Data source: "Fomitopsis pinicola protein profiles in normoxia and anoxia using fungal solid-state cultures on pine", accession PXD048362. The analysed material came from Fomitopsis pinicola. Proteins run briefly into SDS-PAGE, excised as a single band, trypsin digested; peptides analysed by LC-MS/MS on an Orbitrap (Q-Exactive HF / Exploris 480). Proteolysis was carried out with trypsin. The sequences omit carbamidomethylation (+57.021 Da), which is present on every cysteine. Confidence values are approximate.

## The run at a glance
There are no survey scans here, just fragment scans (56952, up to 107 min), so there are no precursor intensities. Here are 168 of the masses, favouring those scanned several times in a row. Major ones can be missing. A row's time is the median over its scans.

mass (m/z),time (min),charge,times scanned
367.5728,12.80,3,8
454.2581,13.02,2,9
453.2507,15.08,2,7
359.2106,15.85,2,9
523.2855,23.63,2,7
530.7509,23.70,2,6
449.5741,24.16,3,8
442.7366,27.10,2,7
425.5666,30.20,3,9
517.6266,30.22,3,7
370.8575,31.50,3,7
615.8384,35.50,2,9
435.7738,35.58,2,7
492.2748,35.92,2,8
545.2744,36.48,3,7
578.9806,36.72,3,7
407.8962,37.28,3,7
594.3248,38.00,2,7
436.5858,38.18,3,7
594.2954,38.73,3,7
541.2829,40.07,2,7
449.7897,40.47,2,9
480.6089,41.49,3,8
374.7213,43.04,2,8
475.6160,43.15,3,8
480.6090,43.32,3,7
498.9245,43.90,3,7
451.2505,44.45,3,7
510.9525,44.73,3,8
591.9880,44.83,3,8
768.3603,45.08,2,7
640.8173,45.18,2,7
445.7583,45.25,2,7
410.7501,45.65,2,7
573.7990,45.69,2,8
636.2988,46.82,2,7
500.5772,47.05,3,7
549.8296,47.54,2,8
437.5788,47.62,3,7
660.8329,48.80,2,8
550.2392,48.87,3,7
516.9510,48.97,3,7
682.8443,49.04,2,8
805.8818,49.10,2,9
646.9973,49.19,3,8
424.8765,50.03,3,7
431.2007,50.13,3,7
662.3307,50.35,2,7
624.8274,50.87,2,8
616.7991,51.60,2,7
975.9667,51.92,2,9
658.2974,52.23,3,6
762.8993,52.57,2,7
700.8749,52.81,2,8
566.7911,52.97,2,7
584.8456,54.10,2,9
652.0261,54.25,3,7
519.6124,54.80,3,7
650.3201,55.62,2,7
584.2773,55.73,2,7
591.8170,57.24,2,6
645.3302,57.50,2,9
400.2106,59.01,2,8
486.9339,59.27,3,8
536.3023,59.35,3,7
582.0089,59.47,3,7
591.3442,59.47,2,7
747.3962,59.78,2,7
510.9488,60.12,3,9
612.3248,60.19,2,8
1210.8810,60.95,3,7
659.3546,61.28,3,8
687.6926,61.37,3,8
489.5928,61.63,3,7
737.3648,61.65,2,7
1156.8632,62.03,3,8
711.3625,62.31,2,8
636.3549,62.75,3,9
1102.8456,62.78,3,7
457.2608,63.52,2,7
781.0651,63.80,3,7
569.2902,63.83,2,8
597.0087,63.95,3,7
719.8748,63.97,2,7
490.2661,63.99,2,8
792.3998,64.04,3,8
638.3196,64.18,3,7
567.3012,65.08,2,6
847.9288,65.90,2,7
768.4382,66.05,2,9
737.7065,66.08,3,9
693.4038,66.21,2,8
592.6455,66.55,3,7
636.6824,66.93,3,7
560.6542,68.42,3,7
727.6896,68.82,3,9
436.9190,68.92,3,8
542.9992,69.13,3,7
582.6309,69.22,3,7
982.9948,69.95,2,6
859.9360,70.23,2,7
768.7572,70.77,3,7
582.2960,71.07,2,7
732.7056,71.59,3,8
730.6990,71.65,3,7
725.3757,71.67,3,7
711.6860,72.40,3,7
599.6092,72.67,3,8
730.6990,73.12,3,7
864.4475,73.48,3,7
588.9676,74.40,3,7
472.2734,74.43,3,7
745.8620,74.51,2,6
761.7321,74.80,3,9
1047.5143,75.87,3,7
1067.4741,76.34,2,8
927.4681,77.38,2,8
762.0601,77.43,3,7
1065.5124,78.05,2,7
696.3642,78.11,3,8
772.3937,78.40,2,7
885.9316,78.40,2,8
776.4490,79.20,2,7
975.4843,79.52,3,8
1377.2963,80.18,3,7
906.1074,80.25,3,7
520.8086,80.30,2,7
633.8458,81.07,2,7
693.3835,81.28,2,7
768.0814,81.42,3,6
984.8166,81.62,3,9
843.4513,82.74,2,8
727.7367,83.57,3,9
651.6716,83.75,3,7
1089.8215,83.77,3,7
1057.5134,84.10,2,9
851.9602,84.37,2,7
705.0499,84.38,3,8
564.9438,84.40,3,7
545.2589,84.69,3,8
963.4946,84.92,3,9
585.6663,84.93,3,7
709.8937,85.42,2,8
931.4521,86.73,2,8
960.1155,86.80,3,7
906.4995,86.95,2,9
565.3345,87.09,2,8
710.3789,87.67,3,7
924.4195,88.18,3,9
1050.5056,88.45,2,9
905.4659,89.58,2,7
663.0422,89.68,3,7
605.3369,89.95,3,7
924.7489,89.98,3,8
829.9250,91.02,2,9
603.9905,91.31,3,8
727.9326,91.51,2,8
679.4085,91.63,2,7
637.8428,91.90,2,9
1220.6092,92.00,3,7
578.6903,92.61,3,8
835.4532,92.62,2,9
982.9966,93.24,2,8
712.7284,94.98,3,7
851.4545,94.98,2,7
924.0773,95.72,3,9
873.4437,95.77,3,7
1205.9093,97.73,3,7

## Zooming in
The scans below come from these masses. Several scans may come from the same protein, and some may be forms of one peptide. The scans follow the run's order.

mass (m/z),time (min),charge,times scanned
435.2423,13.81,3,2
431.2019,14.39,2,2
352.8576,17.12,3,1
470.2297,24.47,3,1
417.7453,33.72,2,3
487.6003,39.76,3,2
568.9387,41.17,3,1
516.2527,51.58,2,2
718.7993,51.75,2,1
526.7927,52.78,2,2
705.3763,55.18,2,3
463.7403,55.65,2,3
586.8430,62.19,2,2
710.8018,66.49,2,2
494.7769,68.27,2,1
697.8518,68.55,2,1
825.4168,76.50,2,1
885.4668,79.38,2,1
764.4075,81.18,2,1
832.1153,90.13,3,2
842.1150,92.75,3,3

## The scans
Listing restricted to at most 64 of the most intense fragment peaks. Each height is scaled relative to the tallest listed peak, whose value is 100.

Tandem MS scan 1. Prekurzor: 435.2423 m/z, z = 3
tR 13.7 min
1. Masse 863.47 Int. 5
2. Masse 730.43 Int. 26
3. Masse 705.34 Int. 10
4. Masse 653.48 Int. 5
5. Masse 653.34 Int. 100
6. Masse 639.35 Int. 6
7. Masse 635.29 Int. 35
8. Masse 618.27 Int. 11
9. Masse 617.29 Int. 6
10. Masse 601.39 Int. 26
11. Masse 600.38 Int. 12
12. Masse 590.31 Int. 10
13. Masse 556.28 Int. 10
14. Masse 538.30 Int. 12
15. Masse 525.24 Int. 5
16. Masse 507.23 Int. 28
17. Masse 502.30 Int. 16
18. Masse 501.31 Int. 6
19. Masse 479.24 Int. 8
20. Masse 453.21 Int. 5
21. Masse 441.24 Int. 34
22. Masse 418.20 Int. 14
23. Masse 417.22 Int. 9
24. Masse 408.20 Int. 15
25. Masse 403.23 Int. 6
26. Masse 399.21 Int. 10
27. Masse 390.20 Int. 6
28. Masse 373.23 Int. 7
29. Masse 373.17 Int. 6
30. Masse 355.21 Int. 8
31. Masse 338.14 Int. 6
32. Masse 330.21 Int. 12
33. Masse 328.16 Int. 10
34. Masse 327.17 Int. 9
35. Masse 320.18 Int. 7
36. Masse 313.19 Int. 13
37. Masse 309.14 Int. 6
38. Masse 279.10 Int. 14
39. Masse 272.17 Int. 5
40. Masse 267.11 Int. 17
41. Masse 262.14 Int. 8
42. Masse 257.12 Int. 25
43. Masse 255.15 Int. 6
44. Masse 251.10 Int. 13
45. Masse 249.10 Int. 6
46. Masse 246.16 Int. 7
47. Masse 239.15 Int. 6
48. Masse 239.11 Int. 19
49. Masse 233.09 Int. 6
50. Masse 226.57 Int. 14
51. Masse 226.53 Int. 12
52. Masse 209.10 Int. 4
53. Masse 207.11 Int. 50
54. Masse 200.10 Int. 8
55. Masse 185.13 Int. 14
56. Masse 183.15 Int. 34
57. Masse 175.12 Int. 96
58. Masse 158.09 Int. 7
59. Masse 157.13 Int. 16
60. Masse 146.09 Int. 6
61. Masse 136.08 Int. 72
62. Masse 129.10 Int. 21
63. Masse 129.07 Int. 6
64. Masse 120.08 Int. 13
Assignment: LAQQPIPSNHAK [almost certain, 99%]
Source protein: Multifunctional fusion protein (FOMPIDRAFT_1060130, S8E819, Fomitopsis schrenkii)
What each peak is:
- 355.21: y3
- 556.28: y5
- 653.34: y6
- 327.17: y6^2
- 863.47: y8
- 185.13: b2
- 313.19: b3
- 441.24: b4
- 538.30: b5
- 129.10: y1-H2O
- 730.43: b7-H2O
- 157.13: a2
- 328.16: internal AQQ
- 507.23: internal PSNHA

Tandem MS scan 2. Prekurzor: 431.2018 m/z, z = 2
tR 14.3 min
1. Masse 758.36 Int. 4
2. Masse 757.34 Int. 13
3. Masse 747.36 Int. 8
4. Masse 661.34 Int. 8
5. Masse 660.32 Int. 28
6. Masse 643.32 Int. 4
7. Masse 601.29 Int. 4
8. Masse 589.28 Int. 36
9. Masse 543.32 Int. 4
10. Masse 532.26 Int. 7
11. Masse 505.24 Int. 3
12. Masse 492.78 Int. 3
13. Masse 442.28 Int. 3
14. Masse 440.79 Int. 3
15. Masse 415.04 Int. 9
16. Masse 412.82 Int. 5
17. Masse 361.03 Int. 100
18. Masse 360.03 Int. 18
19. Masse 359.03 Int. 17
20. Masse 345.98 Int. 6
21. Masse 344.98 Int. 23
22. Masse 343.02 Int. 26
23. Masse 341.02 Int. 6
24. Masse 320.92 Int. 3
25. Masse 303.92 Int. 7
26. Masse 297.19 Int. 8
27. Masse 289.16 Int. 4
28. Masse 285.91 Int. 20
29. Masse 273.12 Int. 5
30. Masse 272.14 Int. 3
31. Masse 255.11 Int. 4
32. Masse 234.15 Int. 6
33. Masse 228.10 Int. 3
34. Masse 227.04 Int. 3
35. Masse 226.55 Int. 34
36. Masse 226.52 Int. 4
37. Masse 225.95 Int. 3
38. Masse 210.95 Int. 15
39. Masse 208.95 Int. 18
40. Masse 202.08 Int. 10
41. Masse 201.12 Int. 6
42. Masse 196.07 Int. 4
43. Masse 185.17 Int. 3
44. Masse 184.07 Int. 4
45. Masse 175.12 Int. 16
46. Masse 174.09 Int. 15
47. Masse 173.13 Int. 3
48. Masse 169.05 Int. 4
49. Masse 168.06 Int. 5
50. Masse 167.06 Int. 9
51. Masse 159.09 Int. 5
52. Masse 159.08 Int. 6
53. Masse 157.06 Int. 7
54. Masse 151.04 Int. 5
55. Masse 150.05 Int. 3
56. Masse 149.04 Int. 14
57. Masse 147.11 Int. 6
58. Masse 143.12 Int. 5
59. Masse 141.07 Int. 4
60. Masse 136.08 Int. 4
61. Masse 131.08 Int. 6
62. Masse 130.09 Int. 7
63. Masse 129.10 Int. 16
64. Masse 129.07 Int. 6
Assignment: NSAGGWNR [almost certain, 99%]
Source protein: Multifunctional fusion protein (FOMPIDRAFT_1060130, S8E819, Fomitopsis schrenkii)
What each peak is:
- 175.12: y1
- 289.16: y2
- 532.26: y4
- 589.28: y5
- 660.32: y6
- 747.36: y7
- 202.08: b2
- 273.12: b3
- 272.14: y2-NH3
- 184.07: b2-H2O
- 255.11: b3-H2O
- 174.09: a2
- 159.09: imm W

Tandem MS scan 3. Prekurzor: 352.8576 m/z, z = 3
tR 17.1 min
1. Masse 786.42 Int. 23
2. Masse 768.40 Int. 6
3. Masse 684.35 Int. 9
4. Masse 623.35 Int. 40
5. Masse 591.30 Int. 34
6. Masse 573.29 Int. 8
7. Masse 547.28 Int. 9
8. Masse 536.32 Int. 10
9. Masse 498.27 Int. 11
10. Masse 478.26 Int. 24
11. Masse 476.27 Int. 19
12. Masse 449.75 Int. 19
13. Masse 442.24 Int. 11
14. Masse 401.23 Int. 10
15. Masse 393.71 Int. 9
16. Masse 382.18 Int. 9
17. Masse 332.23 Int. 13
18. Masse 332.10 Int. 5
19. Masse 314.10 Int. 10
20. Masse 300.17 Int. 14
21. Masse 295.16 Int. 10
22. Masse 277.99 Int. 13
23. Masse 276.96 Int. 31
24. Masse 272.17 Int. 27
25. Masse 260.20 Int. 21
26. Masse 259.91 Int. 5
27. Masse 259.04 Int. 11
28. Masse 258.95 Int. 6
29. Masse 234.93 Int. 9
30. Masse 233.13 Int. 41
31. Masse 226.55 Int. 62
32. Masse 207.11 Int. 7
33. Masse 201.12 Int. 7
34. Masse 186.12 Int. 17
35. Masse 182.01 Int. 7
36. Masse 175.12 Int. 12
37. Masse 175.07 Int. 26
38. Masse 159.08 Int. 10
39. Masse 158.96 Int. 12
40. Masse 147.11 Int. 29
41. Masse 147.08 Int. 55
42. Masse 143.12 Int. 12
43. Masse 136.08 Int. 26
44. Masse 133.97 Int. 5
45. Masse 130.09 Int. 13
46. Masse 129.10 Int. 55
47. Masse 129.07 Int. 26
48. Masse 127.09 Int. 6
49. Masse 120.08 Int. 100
Assignment: TGPFRPEPR [almost certain, 99%]
Source protein: Rho-GAP domain-containing protein (FOMPIDRAFT_1023391, S8EDN0, Fomitopsis schrenkii)
What each peak is:
- 175.12: y1
- 272.17: y2
- 498.27: y4
- 401.23: y6^2
- 449.75: y7^2
- 300.17: y7^3
- 478.26: y8^2
- 159.08: b2
- 120.08: imm F
Apparently also in the isolation window: SSPYSGFGKK/3 at m/z 353.18, with y1 147.11, b2 175.07, y3 332.23, y5 536.32, y6 623.35, y7 786.42

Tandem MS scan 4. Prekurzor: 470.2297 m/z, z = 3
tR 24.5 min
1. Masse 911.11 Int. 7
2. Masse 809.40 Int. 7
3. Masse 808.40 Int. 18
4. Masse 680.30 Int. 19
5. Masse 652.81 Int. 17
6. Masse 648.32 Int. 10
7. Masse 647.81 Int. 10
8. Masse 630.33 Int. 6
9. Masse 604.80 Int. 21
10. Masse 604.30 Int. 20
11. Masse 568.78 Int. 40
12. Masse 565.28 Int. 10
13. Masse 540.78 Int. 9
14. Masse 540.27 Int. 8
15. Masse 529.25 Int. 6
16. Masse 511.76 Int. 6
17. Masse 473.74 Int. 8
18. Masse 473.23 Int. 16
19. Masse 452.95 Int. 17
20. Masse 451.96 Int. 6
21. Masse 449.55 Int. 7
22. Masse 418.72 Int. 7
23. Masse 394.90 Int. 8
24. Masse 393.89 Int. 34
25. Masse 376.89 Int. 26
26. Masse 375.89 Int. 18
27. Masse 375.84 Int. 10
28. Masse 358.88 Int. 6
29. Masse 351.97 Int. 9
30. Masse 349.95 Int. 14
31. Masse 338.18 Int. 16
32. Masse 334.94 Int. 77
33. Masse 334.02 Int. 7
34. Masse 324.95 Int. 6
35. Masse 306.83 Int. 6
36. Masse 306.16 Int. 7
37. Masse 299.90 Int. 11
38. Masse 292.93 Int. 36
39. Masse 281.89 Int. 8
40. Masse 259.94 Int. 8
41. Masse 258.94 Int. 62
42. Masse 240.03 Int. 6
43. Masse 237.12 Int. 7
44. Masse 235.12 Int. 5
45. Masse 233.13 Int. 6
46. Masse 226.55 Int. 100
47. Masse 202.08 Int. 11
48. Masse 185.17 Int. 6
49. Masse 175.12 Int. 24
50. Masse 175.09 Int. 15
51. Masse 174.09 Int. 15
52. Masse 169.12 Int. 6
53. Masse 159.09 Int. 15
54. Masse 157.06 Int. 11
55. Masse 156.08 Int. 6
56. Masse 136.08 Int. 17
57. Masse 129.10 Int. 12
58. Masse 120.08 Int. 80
Assignment: NSAGGWNRVEYR [almost certain, 99%]
Source protein: Multifunctional fusion protein (FOMPIDRAFT_1060130, S8E819, Fomitopsis schrenkii)
What each peak is:
- 175.12: y1
- 338.18: y2
- 418.72: y6^2
- 511.76: y7^2
- 540.27: y8^2
- 568.78: y9^2
- 604.30: y10^2
- 647.81: y11^2
- 202.08: b2
- 174.09: a2
- 136.08: imm Y
- 159.09: imm W
- 604.80: y10^2 M+1
- 648.32: y11^2 M+1

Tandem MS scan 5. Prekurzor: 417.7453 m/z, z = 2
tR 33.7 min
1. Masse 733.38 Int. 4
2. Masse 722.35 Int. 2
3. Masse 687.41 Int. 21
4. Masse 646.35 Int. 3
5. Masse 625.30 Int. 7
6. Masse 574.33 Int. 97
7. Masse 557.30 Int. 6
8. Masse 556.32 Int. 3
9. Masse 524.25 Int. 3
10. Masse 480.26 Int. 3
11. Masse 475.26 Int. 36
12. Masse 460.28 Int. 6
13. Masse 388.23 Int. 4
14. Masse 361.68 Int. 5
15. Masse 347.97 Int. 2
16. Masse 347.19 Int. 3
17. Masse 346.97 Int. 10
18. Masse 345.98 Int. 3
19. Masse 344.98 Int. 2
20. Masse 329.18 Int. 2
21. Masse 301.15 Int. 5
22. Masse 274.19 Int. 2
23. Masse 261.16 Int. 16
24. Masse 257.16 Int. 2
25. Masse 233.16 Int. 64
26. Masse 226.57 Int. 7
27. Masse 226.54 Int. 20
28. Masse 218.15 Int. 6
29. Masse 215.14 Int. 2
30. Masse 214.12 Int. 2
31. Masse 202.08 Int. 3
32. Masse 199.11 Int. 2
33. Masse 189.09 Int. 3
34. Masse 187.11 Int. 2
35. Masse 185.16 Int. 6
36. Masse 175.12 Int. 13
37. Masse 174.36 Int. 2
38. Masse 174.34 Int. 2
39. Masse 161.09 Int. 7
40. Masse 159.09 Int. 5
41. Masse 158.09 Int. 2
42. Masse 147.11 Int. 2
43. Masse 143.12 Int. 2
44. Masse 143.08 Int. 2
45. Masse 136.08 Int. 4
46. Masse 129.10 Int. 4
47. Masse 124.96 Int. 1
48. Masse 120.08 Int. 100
Assignment: FLVSNVR [almost certain, 99%]
Source protein: 60S ribosomal protein L32 (DAEQUDRAFT_719846, A0A165UBC3, Daedalea quercina)
What each peak is:
- 175.12: y1
- 274.19: y2
- 388.23: y3
- 475.26: y4
- 574.33: y5
- 687.41: y6
- 261.16: b2
- 158.09: y1-NH3
- 257.16: y2-NH3
- 556.32: y5-H2O
- 557.30: y5-NH3
- 233.16: a2
- 187.11: internal VS
- 202.08: internal SN
- 214.12: internal NV
- 301.15: internal VSN
- 120.08: imm F

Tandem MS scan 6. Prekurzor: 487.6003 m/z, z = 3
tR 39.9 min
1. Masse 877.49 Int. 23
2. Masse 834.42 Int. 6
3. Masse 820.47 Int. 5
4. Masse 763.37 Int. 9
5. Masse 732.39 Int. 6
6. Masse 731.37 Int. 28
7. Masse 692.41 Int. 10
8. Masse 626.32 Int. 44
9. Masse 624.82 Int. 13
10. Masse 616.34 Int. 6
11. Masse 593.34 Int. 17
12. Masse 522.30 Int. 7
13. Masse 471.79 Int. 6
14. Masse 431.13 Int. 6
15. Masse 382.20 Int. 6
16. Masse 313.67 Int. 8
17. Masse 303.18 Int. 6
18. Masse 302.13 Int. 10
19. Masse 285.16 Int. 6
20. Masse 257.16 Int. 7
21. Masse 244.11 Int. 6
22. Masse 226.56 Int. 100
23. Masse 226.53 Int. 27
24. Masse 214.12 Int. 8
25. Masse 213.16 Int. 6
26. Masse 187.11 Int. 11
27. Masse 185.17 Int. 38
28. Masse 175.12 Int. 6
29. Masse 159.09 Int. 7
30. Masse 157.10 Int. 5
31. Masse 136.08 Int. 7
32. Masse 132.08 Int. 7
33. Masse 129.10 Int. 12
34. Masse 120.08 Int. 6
Assignment: LVSVDLAHPPEQR [almost certain, 99%]
Source protein: Prolyl endopeptidase (FOMPIDRAFT_1035541, S8EF69, Fomitopsis schrenkii)
What each peak is:
- 175.12: y1
- 303.18: y2
- 626.32: y5
- 313.67: y5^2
- 382.20: y6^2
- 834.42: y7
- 624.82: y11^2
- 213.16: b2
- 185.17: a2
- 302.13: internal SVD

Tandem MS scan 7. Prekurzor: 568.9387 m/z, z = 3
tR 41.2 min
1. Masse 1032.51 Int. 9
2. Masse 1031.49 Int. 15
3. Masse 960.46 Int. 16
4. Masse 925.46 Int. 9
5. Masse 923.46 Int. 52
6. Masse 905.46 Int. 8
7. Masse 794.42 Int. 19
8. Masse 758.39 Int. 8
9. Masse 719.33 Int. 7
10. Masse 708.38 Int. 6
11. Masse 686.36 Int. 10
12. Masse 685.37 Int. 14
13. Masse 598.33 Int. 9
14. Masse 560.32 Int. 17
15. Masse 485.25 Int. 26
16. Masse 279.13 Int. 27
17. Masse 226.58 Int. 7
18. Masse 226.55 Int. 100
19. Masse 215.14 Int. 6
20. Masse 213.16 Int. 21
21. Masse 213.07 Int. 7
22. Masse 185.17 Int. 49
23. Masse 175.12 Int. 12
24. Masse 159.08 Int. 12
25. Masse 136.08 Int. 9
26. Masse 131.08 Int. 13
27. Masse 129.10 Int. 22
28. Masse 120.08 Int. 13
Assignment: ASGTNDKAGSMSIFYR [highly likely, 90%]
Source protein: Multifunctional fusion protein (FOMPIDRAFT_1060130, S8E819, Fomitopsis schrenkii)
What each peak is:
- 175.12: y1
- 485.25: y3
- 598.33: y4
- 685.37: y5
- 960.46: y8
- 1031.49: y9
- 159.08: b2
- 131.08: a2
- 120.08: imm F
- 136.08: imm Y

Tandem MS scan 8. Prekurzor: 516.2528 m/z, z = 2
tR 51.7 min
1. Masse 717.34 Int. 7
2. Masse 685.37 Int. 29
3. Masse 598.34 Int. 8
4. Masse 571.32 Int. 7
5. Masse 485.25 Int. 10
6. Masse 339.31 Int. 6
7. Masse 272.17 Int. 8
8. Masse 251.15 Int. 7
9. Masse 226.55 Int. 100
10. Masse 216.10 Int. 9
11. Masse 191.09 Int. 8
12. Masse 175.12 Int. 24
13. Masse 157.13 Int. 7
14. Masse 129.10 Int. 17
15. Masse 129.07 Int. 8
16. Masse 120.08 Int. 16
Compared with scan 7, the neutral mass is about 673.30 Da lighter. Shared peaks include that scan's y1, y3, y4 and y5.
Assignment: AGSMSIFYR [almost certain, 99%]
Source protein: Multifunctional fusion protein (FOMPIDRAFT_1060130, S8E819, Fomitopsis schrenkii)
What each peak is:
- 175.12: y1
- 485.25: y3
- 598.34: y4
- 685.37: y5
- 129.07: b2
- 216.10: b3
- 120.08: imm F

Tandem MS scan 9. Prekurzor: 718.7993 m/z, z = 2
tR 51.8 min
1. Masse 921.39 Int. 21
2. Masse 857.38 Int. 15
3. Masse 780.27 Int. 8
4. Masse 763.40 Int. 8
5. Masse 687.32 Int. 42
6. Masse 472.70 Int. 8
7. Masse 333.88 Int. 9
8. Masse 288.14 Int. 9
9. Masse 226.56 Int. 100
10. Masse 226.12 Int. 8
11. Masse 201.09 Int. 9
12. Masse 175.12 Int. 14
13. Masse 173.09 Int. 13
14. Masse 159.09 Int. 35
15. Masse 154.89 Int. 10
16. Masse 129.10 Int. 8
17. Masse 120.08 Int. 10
Assignment: AEWESM(ox)PWNDR [highly likely, 90%]
Source protein: Multifunctional fusion protein (FOMPIDRAFT_1060130, S8E819, Fomitopsis schrenkii)
What each peak is:
- 175.12: y1
- 687.32: y5
- 921.39: y7
- 201.09: b2
- 173.09: a2
- 159.09: imm W

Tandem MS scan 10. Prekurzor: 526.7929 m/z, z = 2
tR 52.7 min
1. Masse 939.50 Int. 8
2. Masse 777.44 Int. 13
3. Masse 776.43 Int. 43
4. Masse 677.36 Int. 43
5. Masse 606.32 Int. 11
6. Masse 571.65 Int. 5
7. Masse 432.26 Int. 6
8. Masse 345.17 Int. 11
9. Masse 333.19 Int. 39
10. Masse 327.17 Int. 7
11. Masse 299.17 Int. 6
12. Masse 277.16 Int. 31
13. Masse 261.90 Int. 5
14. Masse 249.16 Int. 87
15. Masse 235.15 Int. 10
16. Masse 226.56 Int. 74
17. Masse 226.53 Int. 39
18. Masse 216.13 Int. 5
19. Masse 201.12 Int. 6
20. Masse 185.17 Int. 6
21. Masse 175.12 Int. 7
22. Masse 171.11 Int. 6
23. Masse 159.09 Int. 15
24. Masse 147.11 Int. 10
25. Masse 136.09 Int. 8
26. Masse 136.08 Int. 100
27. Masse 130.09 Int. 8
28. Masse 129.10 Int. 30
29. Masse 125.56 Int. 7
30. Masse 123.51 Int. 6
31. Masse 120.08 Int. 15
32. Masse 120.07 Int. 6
Assignment: LYVASSVWK [almost certain, 99%]
Source protein: Multifunctional fusion protein (FOMPIDRAFT_1060130, S8E819, Fomitopsis schrenkii)
What each peak is:
- 147.11: y1
- 333.19: y2
- 432.26: y3
- 606.32: y5
- 677.36: y6
- 776.43: y7
- 939.50: y8
- 277.16: b2
- 129.10: y1-H2O
- 130.09: y1-NH3
- 249.16: a2
- 171.11: internal VA
- 345.17: internal VASS
- 136.08: imm Y
- 159.09: imm W

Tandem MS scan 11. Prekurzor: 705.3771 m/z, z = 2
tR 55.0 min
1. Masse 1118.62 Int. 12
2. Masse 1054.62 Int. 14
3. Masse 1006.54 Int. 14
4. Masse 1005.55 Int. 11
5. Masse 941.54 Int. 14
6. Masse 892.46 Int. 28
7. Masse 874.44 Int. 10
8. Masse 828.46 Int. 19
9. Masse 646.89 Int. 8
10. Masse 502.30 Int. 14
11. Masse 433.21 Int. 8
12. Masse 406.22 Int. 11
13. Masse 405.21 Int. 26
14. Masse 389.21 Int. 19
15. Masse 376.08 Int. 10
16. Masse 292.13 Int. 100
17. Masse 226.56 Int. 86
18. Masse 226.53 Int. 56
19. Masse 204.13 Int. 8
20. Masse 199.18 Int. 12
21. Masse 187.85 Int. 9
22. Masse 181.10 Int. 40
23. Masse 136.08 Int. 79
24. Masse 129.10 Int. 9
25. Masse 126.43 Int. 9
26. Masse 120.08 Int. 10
Assignment: YQLIAATM(ox)LGQGK [almost certain, 99%]
Source protein: Multifunctional fusion protein (FOMPIDRAFT_1060130, S8E819, Fomitopsis schrenkii)
What each peak is:
- 204.13: y2
- 389.21: y4
- 502.30: y5
- 892.46: y9
- 1005.55: y10
- 1118.62: y11
- 292.13: b2
- 405.21: b3
- 129.10: y1-H2O
- 828.46: y9-CH4SO
- 941.54: y10-CH4SO
- 433.21: internal ATM(ox)L
- 136.08: imm Y

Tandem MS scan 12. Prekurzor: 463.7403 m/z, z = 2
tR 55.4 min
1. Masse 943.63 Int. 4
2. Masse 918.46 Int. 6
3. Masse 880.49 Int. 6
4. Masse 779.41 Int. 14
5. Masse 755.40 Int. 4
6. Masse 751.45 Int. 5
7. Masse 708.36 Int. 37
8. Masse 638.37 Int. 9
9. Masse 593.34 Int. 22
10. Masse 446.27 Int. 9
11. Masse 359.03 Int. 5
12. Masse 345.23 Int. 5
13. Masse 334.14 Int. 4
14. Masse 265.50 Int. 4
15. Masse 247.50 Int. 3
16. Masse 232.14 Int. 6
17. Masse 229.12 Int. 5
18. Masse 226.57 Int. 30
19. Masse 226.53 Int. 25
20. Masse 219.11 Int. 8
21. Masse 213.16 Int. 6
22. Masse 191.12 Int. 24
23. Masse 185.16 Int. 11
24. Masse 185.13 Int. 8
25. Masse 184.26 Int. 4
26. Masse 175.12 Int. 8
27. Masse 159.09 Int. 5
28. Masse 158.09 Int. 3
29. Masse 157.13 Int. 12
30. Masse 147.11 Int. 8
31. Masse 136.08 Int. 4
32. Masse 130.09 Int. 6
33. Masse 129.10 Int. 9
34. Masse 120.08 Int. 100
Assignment: FADFTIGR [almost certain, 99%]
Source protein: Prolyl endopeptidase (FOMPIDRAFT_1035541, S8EF69, Fomitopsis schrenkii)
What each peak is:
- 175.12: y1
- 232.14: y2
- 345.23: y3
- 446.27: y4
- 593.34: y5
- 708.36: y6
- 779.41: y7
- 219.11: b2
- 334.14: b3
- 158.09: y1-NH3
- 191.12: a2
- 120.08: imm F

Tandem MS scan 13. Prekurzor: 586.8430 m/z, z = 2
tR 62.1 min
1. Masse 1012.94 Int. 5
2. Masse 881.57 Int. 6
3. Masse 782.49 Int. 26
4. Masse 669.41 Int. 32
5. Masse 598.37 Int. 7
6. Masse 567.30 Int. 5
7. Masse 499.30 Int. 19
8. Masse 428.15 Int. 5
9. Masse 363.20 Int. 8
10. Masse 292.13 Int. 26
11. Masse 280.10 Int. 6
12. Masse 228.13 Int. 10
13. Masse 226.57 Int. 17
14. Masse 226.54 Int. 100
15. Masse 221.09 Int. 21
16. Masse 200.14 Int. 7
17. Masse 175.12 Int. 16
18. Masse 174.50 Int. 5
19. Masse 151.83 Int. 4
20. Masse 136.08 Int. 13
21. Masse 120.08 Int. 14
Assignment: YGAVLAVPNIR [almost certain, 99%]
Source protein: Prolyl endopeptidase (FOMPIDRAFT_1035541, S8EF69, Fomitopsis schrenkii)
What each peak is:
- 175.12: y1
- 499.30: y4
- 598.37: y5
- 669.41: y6
- 782.49: y7
- 881.57: y8
- 221.09: b2
- 292.13: b3
- 200.14: internal NI-CO
- 228.13: internal NI
- 136.08: imm Y

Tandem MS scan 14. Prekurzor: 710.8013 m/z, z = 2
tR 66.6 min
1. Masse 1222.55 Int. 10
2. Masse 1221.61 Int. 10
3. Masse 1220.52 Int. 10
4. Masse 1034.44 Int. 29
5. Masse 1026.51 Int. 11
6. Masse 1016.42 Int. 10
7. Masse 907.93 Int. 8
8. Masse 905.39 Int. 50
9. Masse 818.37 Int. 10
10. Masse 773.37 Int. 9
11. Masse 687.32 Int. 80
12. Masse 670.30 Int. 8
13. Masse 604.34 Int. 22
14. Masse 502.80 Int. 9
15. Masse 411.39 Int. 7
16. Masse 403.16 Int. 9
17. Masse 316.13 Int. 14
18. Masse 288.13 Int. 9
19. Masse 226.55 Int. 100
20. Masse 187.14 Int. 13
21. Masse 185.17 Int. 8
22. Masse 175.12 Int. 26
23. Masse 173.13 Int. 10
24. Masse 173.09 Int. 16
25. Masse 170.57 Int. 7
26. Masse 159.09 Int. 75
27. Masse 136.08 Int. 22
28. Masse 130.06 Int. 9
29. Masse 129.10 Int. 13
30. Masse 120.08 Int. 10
Relative to scan 9, the neutral mass is about 16.00 Da lighter. Shared peaks include scan 9's y1 and y5. Moved by the same mass: that scan's y7 to 905.39.
Assignment: AEWESMPWNDR [almost certain, 98%]
Source protein: Multifunctional fusion protein (FOMPIDRAFT_1060130, S8E819, Fomitopsis schrenkii)
What each peak is:
- 175.12: y1
- 687.32: y5
- 818.37: y6
- 905.39: y7
- 1034.44: y8
- 1220.52: y9
- 670.30: y5-NH3
- 1016.42: y8-H2O
- 173.09: a2
- 403.16: internal WES
- 159.09: imm W

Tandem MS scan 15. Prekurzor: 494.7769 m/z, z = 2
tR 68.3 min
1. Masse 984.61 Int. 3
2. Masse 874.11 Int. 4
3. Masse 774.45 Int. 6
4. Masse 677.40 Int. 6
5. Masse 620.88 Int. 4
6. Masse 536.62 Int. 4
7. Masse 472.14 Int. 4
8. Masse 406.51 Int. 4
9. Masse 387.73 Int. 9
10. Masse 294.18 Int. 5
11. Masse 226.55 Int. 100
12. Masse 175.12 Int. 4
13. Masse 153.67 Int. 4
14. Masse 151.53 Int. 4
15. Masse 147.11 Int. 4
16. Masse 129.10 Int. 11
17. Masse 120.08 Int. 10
Assignment: (ac)-ATPQLAAFK [almost certain, 99%]
Source protein: Multifunctional fusion protein (FOMPIDRAFT_1060130, S8E819, Fomitopsis schrenkii)
What each peak is:
- 147.11: y1
- 294.18: y2
- 677.40: y6
- 774.45: y7
- 387.73: y7^2
- 129.10: y1-H2O
- 120.08: imm F

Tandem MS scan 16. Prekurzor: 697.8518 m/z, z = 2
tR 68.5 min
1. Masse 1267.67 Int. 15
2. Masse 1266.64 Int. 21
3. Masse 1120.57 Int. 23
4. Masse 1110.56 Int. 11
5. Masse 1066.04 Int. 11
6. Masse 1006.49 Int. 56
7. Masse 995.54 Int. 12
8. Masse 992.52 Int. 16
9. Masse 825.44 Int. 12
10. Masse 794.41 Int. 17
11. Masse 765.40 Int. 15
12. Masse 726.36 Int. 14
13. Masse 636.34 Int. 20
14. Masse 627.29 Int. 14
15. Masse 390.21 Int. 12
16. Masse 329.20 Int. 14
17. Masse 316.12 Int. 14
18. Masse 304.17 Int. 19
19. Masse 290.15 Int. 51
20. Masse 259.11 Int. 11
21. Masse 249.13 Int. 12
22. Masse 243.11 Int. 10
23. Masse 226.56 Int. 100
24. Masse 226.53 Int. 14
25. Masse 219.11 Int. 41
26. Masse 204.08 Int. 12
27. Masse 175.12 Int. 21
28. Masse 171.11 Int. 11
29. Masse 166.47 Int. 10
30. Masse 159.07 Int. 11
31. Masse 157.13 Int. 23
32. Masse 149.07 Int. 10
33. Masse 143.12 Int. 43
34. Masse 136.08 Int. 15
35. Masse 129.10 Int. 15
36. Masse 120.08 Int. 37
Assignment: FAAVPDVYLDER [almost certain, 99%]
Source protein: Glycosyltransferase family 8 protein (FOMPIDRAFT_140739, S8FG31, Fomitopsis schrenkii)
What each peak is:
- 175.12: y1
- 304.17: y2
- 794.41: y6
- 1006.49: y8
- 219.11: b2
- 290.15: b3
- 120.08: imm F
- 136.08: imm Y
Apparently also in the isolation window: EFGANLEFVTNR/2 at m/z 698.85, with y3 390.21, y5 636.34, y6 765.40, y8 992.52, y10 1120.57

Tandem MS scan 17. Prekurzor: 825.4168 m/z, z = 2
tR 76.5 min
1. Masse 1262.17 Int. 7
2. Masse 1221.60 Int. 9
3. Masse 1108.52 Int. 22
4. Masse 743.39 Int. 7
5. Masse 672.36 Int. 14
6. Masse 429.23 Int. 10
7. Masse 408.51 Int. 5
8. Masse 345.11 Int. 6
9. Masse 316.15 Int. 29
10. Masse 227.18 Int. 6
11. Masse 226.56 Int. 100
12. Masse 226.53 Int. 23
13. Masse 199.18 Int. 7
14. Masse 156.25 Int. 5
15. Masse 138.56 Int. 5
Assignment: SDLLIDSYAPEADLK [highly likely, 90%]
Source protein: Rho-GAP domain-containing protein (FOMPIDRAFT_1023391, S8EDN0, Fomitopsis schrenkii)
What each peak is:
- 672.36: y6
- 743.39: y7
- 1108.52: y10
- 1221.60: y11
- 316.15: b3
- 429.23: b4

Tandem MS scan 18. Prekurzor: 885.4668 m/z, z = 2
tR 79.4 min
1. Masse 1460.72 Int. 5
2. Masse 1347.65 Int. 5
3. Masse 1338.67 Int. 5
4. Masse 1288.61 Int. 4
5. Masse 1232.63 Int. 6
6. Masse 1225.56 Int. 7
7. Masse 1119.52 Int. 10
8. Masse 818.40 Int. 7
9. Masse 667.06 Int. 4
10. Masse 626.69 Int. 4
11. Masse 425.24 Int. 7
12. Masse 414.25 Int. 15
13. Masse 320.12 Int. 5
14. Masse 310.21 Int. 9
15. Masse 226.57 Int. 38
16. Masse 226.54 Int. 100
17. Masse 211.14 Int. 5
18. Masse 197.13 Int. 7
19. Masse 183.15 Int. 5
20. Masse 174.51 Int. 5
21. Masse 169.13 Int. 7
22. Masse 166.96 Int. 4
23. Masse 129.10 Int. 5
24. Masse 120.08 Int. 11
Assignment: IPVIDLSDVTSTDPAAR [highly likely, 90%]
Source protein: Fe2OG dioxygenase domain-containing protein (FOMPIDRAFT_1122912, S8E6I6, Fomitopsis schrenkii)
What each peak is:
- 414.25: y4
- 818.40: y8
- 1119.52: y11
- 1232.63: y12
- 1347.65: y13
- 1460.72: y14
- 211.14: b2
- 310.21: b3
- 1338.67: b13-H2O
- 183.15: a2
- 425.24: internal PVID

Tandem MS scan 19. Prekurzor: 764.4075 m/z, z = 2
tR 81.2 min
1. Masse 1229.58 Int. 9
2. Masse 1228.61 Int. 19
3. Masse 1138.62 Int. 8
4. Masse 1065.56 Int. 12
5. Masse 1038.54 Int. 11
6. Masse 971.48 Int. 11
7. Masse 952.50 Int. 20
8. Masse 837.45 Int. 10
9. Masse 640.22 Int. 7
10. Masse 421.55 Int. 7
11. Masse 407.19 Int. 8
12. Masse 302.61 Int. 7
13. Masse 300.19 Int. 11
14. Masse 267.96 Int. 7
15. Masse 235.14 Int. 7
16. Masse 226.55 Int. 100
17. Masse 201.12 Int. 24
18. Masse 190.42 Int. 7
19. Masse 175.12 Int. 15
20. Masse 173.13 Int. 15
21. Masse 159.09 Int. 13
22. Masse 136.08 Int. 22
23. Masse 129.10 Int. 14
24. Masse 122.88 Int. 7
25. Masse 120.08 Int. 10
Assignment: SLVYLDADTLVYR [highly likely, 90%]
Source protein: Glycosyltransferase family 8 protein (FOMPIDRAFT_140739, S8FG31, Fomitopsis schrenkii)
What each peak is:
- 175.12: y1
- 837.45: y7
- 1065.56: y9
- 1228.61: y10
- 201.12: b2
- 300.19: b3
- 173.13: a2
- 136.08: imm Y

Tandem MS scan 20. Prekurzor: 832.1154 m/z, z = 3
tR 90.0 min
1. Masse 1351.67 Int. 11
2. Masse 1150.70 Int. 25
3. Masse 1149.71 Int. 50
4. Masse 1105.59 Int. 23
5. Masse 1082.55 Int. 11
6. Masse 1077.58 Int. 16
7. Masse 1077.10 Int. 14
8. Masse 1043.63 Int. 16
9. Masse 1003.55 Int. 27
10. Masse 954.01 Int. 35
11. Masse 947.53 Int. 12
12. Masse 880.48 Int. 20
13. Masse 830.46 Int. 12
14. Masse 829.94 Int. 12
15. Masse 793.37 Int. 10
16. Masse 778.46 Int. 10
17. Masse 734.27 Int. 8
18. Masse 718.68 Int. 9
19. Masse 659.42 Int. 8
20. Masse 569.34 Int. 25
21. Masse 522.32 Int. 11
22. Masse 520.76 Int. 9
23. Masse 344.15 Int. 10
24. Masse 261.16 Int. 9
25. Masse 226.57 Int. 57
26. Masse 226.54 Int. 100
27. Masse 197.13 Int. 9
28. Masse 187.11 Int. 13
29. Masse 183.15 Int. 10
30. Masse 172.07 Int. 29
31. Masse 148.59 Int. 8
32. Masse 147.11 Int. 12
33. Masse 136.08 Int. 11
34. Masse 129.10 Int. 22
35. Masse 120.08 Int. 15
Assignment: GNIGFVFTSGDLKDIRDIITANK [almost certain, 99%]
Source protein: 60S acidic ribosomal protein P0 (DAEQUDRAFT_721688, A0A165TLM8, Daedalea quercina)
What each peak is:
- 147.11: y1
- 261.16: y2
- 659.42: y6
- 1043.63: y9
- 522.32: y9^2
- 829.94: y15^2
- 880.48: y16^2
- 954.01: y17^2
- 1003.55: y18^2
- 1077.10: y19^2
- 1105.59: y20^2
- 172.07: b2
- 129.10: y1-H2O
- 120.08: imm F

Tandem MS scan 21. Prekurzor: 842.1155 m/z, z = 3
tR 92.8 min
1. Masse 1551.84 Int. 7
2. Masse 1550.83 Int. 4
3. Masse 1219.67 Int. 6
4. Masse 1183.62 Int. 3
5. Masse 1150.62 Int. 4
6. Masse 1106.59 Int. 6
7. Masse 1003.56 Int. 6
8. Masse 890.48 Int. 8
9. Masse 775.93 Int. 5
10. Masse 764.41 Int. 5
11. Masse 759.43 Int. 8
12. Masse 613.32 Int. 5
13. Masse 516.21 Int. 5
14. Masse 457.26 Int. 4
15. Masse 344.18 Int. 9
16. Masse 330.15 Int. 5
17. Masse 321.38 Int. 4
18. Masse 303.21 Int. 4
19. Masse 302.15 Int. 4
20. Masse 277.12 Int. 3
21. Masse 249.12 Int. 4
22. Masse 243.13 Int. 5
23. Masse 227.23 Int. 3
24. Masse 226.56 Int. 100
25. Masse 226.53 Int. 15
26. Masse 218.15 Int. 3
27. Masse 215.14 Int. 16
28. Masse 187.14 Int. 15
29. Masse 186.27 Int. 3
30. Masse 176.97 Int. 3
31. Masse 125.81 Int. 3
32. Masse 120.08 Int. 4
Assignment: TLELIDTTSPYALTGAIFAQDRK [highly likely, 90%]
Source protein: Multifunctional fusion protein (FOMPIDRAFT_1060130, S8E819, Fomitopsis schrenkii)
What each peak is:
- 303.21: y2
- 764.41: y6
- 1106.59: y10
- 1219.67: y11
- 1550.83: y14
- 775.93: y14^2
- 215.14: b2
- 344.18: b3
- 457.26: b4
- 187.14: a2
- 120.08: imm F
- 1551.84: y14 M+1

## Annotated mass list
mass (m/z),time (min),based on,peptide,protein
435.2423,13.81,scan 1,LAQQPIPSNHAK,Multifunctional fusion protein (S8E819)
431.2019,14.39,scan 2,NSAGGWNR,Multifunctional fusion protein (S8E819)
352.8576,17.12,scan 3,TGPFRPEPR,Rho-GAP domain-containing protein (S8EDN0)
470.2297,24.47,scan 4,NSAGGWNRVEYR,Multifunctional fusion protein (S8E819)
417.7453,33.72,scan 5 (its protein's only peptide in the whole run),FLVSNVR,60S ribosomal protein L32 (A0A165UBC3) (rests on one peptide)
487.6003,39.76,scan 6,LVSVDLAHPPEQR,Prolyl endopeptidase (S8EF69)
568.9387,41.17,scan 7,ASGTNDKAGSMSIFYR,Multifunctional fusion protein (S8E819)
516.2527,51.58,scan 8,AGSMSIFYR,Multifunctional fusion protein (S8E819)
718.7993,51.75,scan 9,AEWESM(ox)PWNDR,Multifunctional fusion protein (S8E819)
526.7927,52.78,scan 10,LYVASSVWK,Multifunctional fusion protein (S8E819)
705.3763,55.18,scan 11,YQLIAATM(ox)LGQGK,Multifunctional fusion protein (S8E819)
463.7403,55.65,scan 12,FADFTIGR,Prolyl endopeptidase (S8EF69)
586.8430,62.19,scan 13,YGAVLAVPNIR,Prolyl endopeptidase (S8EF69)
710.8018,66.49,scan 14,AEWESMPWNDR,Multifunctional fusion protein (S8E819)
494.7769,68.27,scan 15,(ac)-ATPQLAAFK,Multifunctional fusion protein (S8E819)
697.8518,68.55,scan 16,FAAVPDVYLDER,Glycosyltransferase family 8 protein (S8FG31)
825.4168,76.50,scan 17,SDLLIDSYAPEADLK,Rho-GAP domain-containing protein (S8EDN0)
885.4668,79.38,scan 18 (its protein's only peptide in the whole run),IPVIDLSDVTSTDPAAR,Fe2OG dioxygenase domain-containing protein (S8E6I6) (rests on one peptide)
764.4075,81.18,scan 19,SLVYLDADTLVYR,Glycosyltransferase family 8 protein (S8FG31)
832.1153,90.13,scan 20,GNIGFVFTSGDLKDIRDIITANK,60S acidic ribosomal protein P0 (A0A165TLM8)
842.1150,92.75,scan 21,TLELIDTTSPYALTGAIFAQDRK,Multifunctional fusion protein (S8E819)

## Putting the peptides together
- Scans 1, 2, 4, 7, 8, 9, 10, 11, 14, 15 and 21: 10 peptides of Multifunctional fusion protein (FOMPIDRAFT_1060130, S8E819, Fomitopsis schrenkii). These scans cover residues 2-10, 61-72, 97-107, 124-136, 171-182, 338-346, 449-471 and 508-523 of its 547 residues.
- Scans 3 and 17: 2 peptides of Rho-GAP domain-containing protein (FOMPIDRAFT_1023391, S8EDN0, Fomitopsis schrenkii). These scans cover residues 509-523 and 531-539 of its 1117 residues.
- Scans 6, 12 and 13: 3 peptides of Prolyl endopeptidase (FOMPIDRAFT_1035541, S8EF69, Fomitopsis schrenkii). These scans cover residues 352-364, 536-546 and 628-635 of its 746 residues.
- Scans 16 and 19: 2 peptides of Glycosyltransferase family 8 protein (FOMPIDRAFT_140739, S8FG31, Fomitopsis schrenkii). These scans cover residues 176-188 and 200-211 of its 359 residues.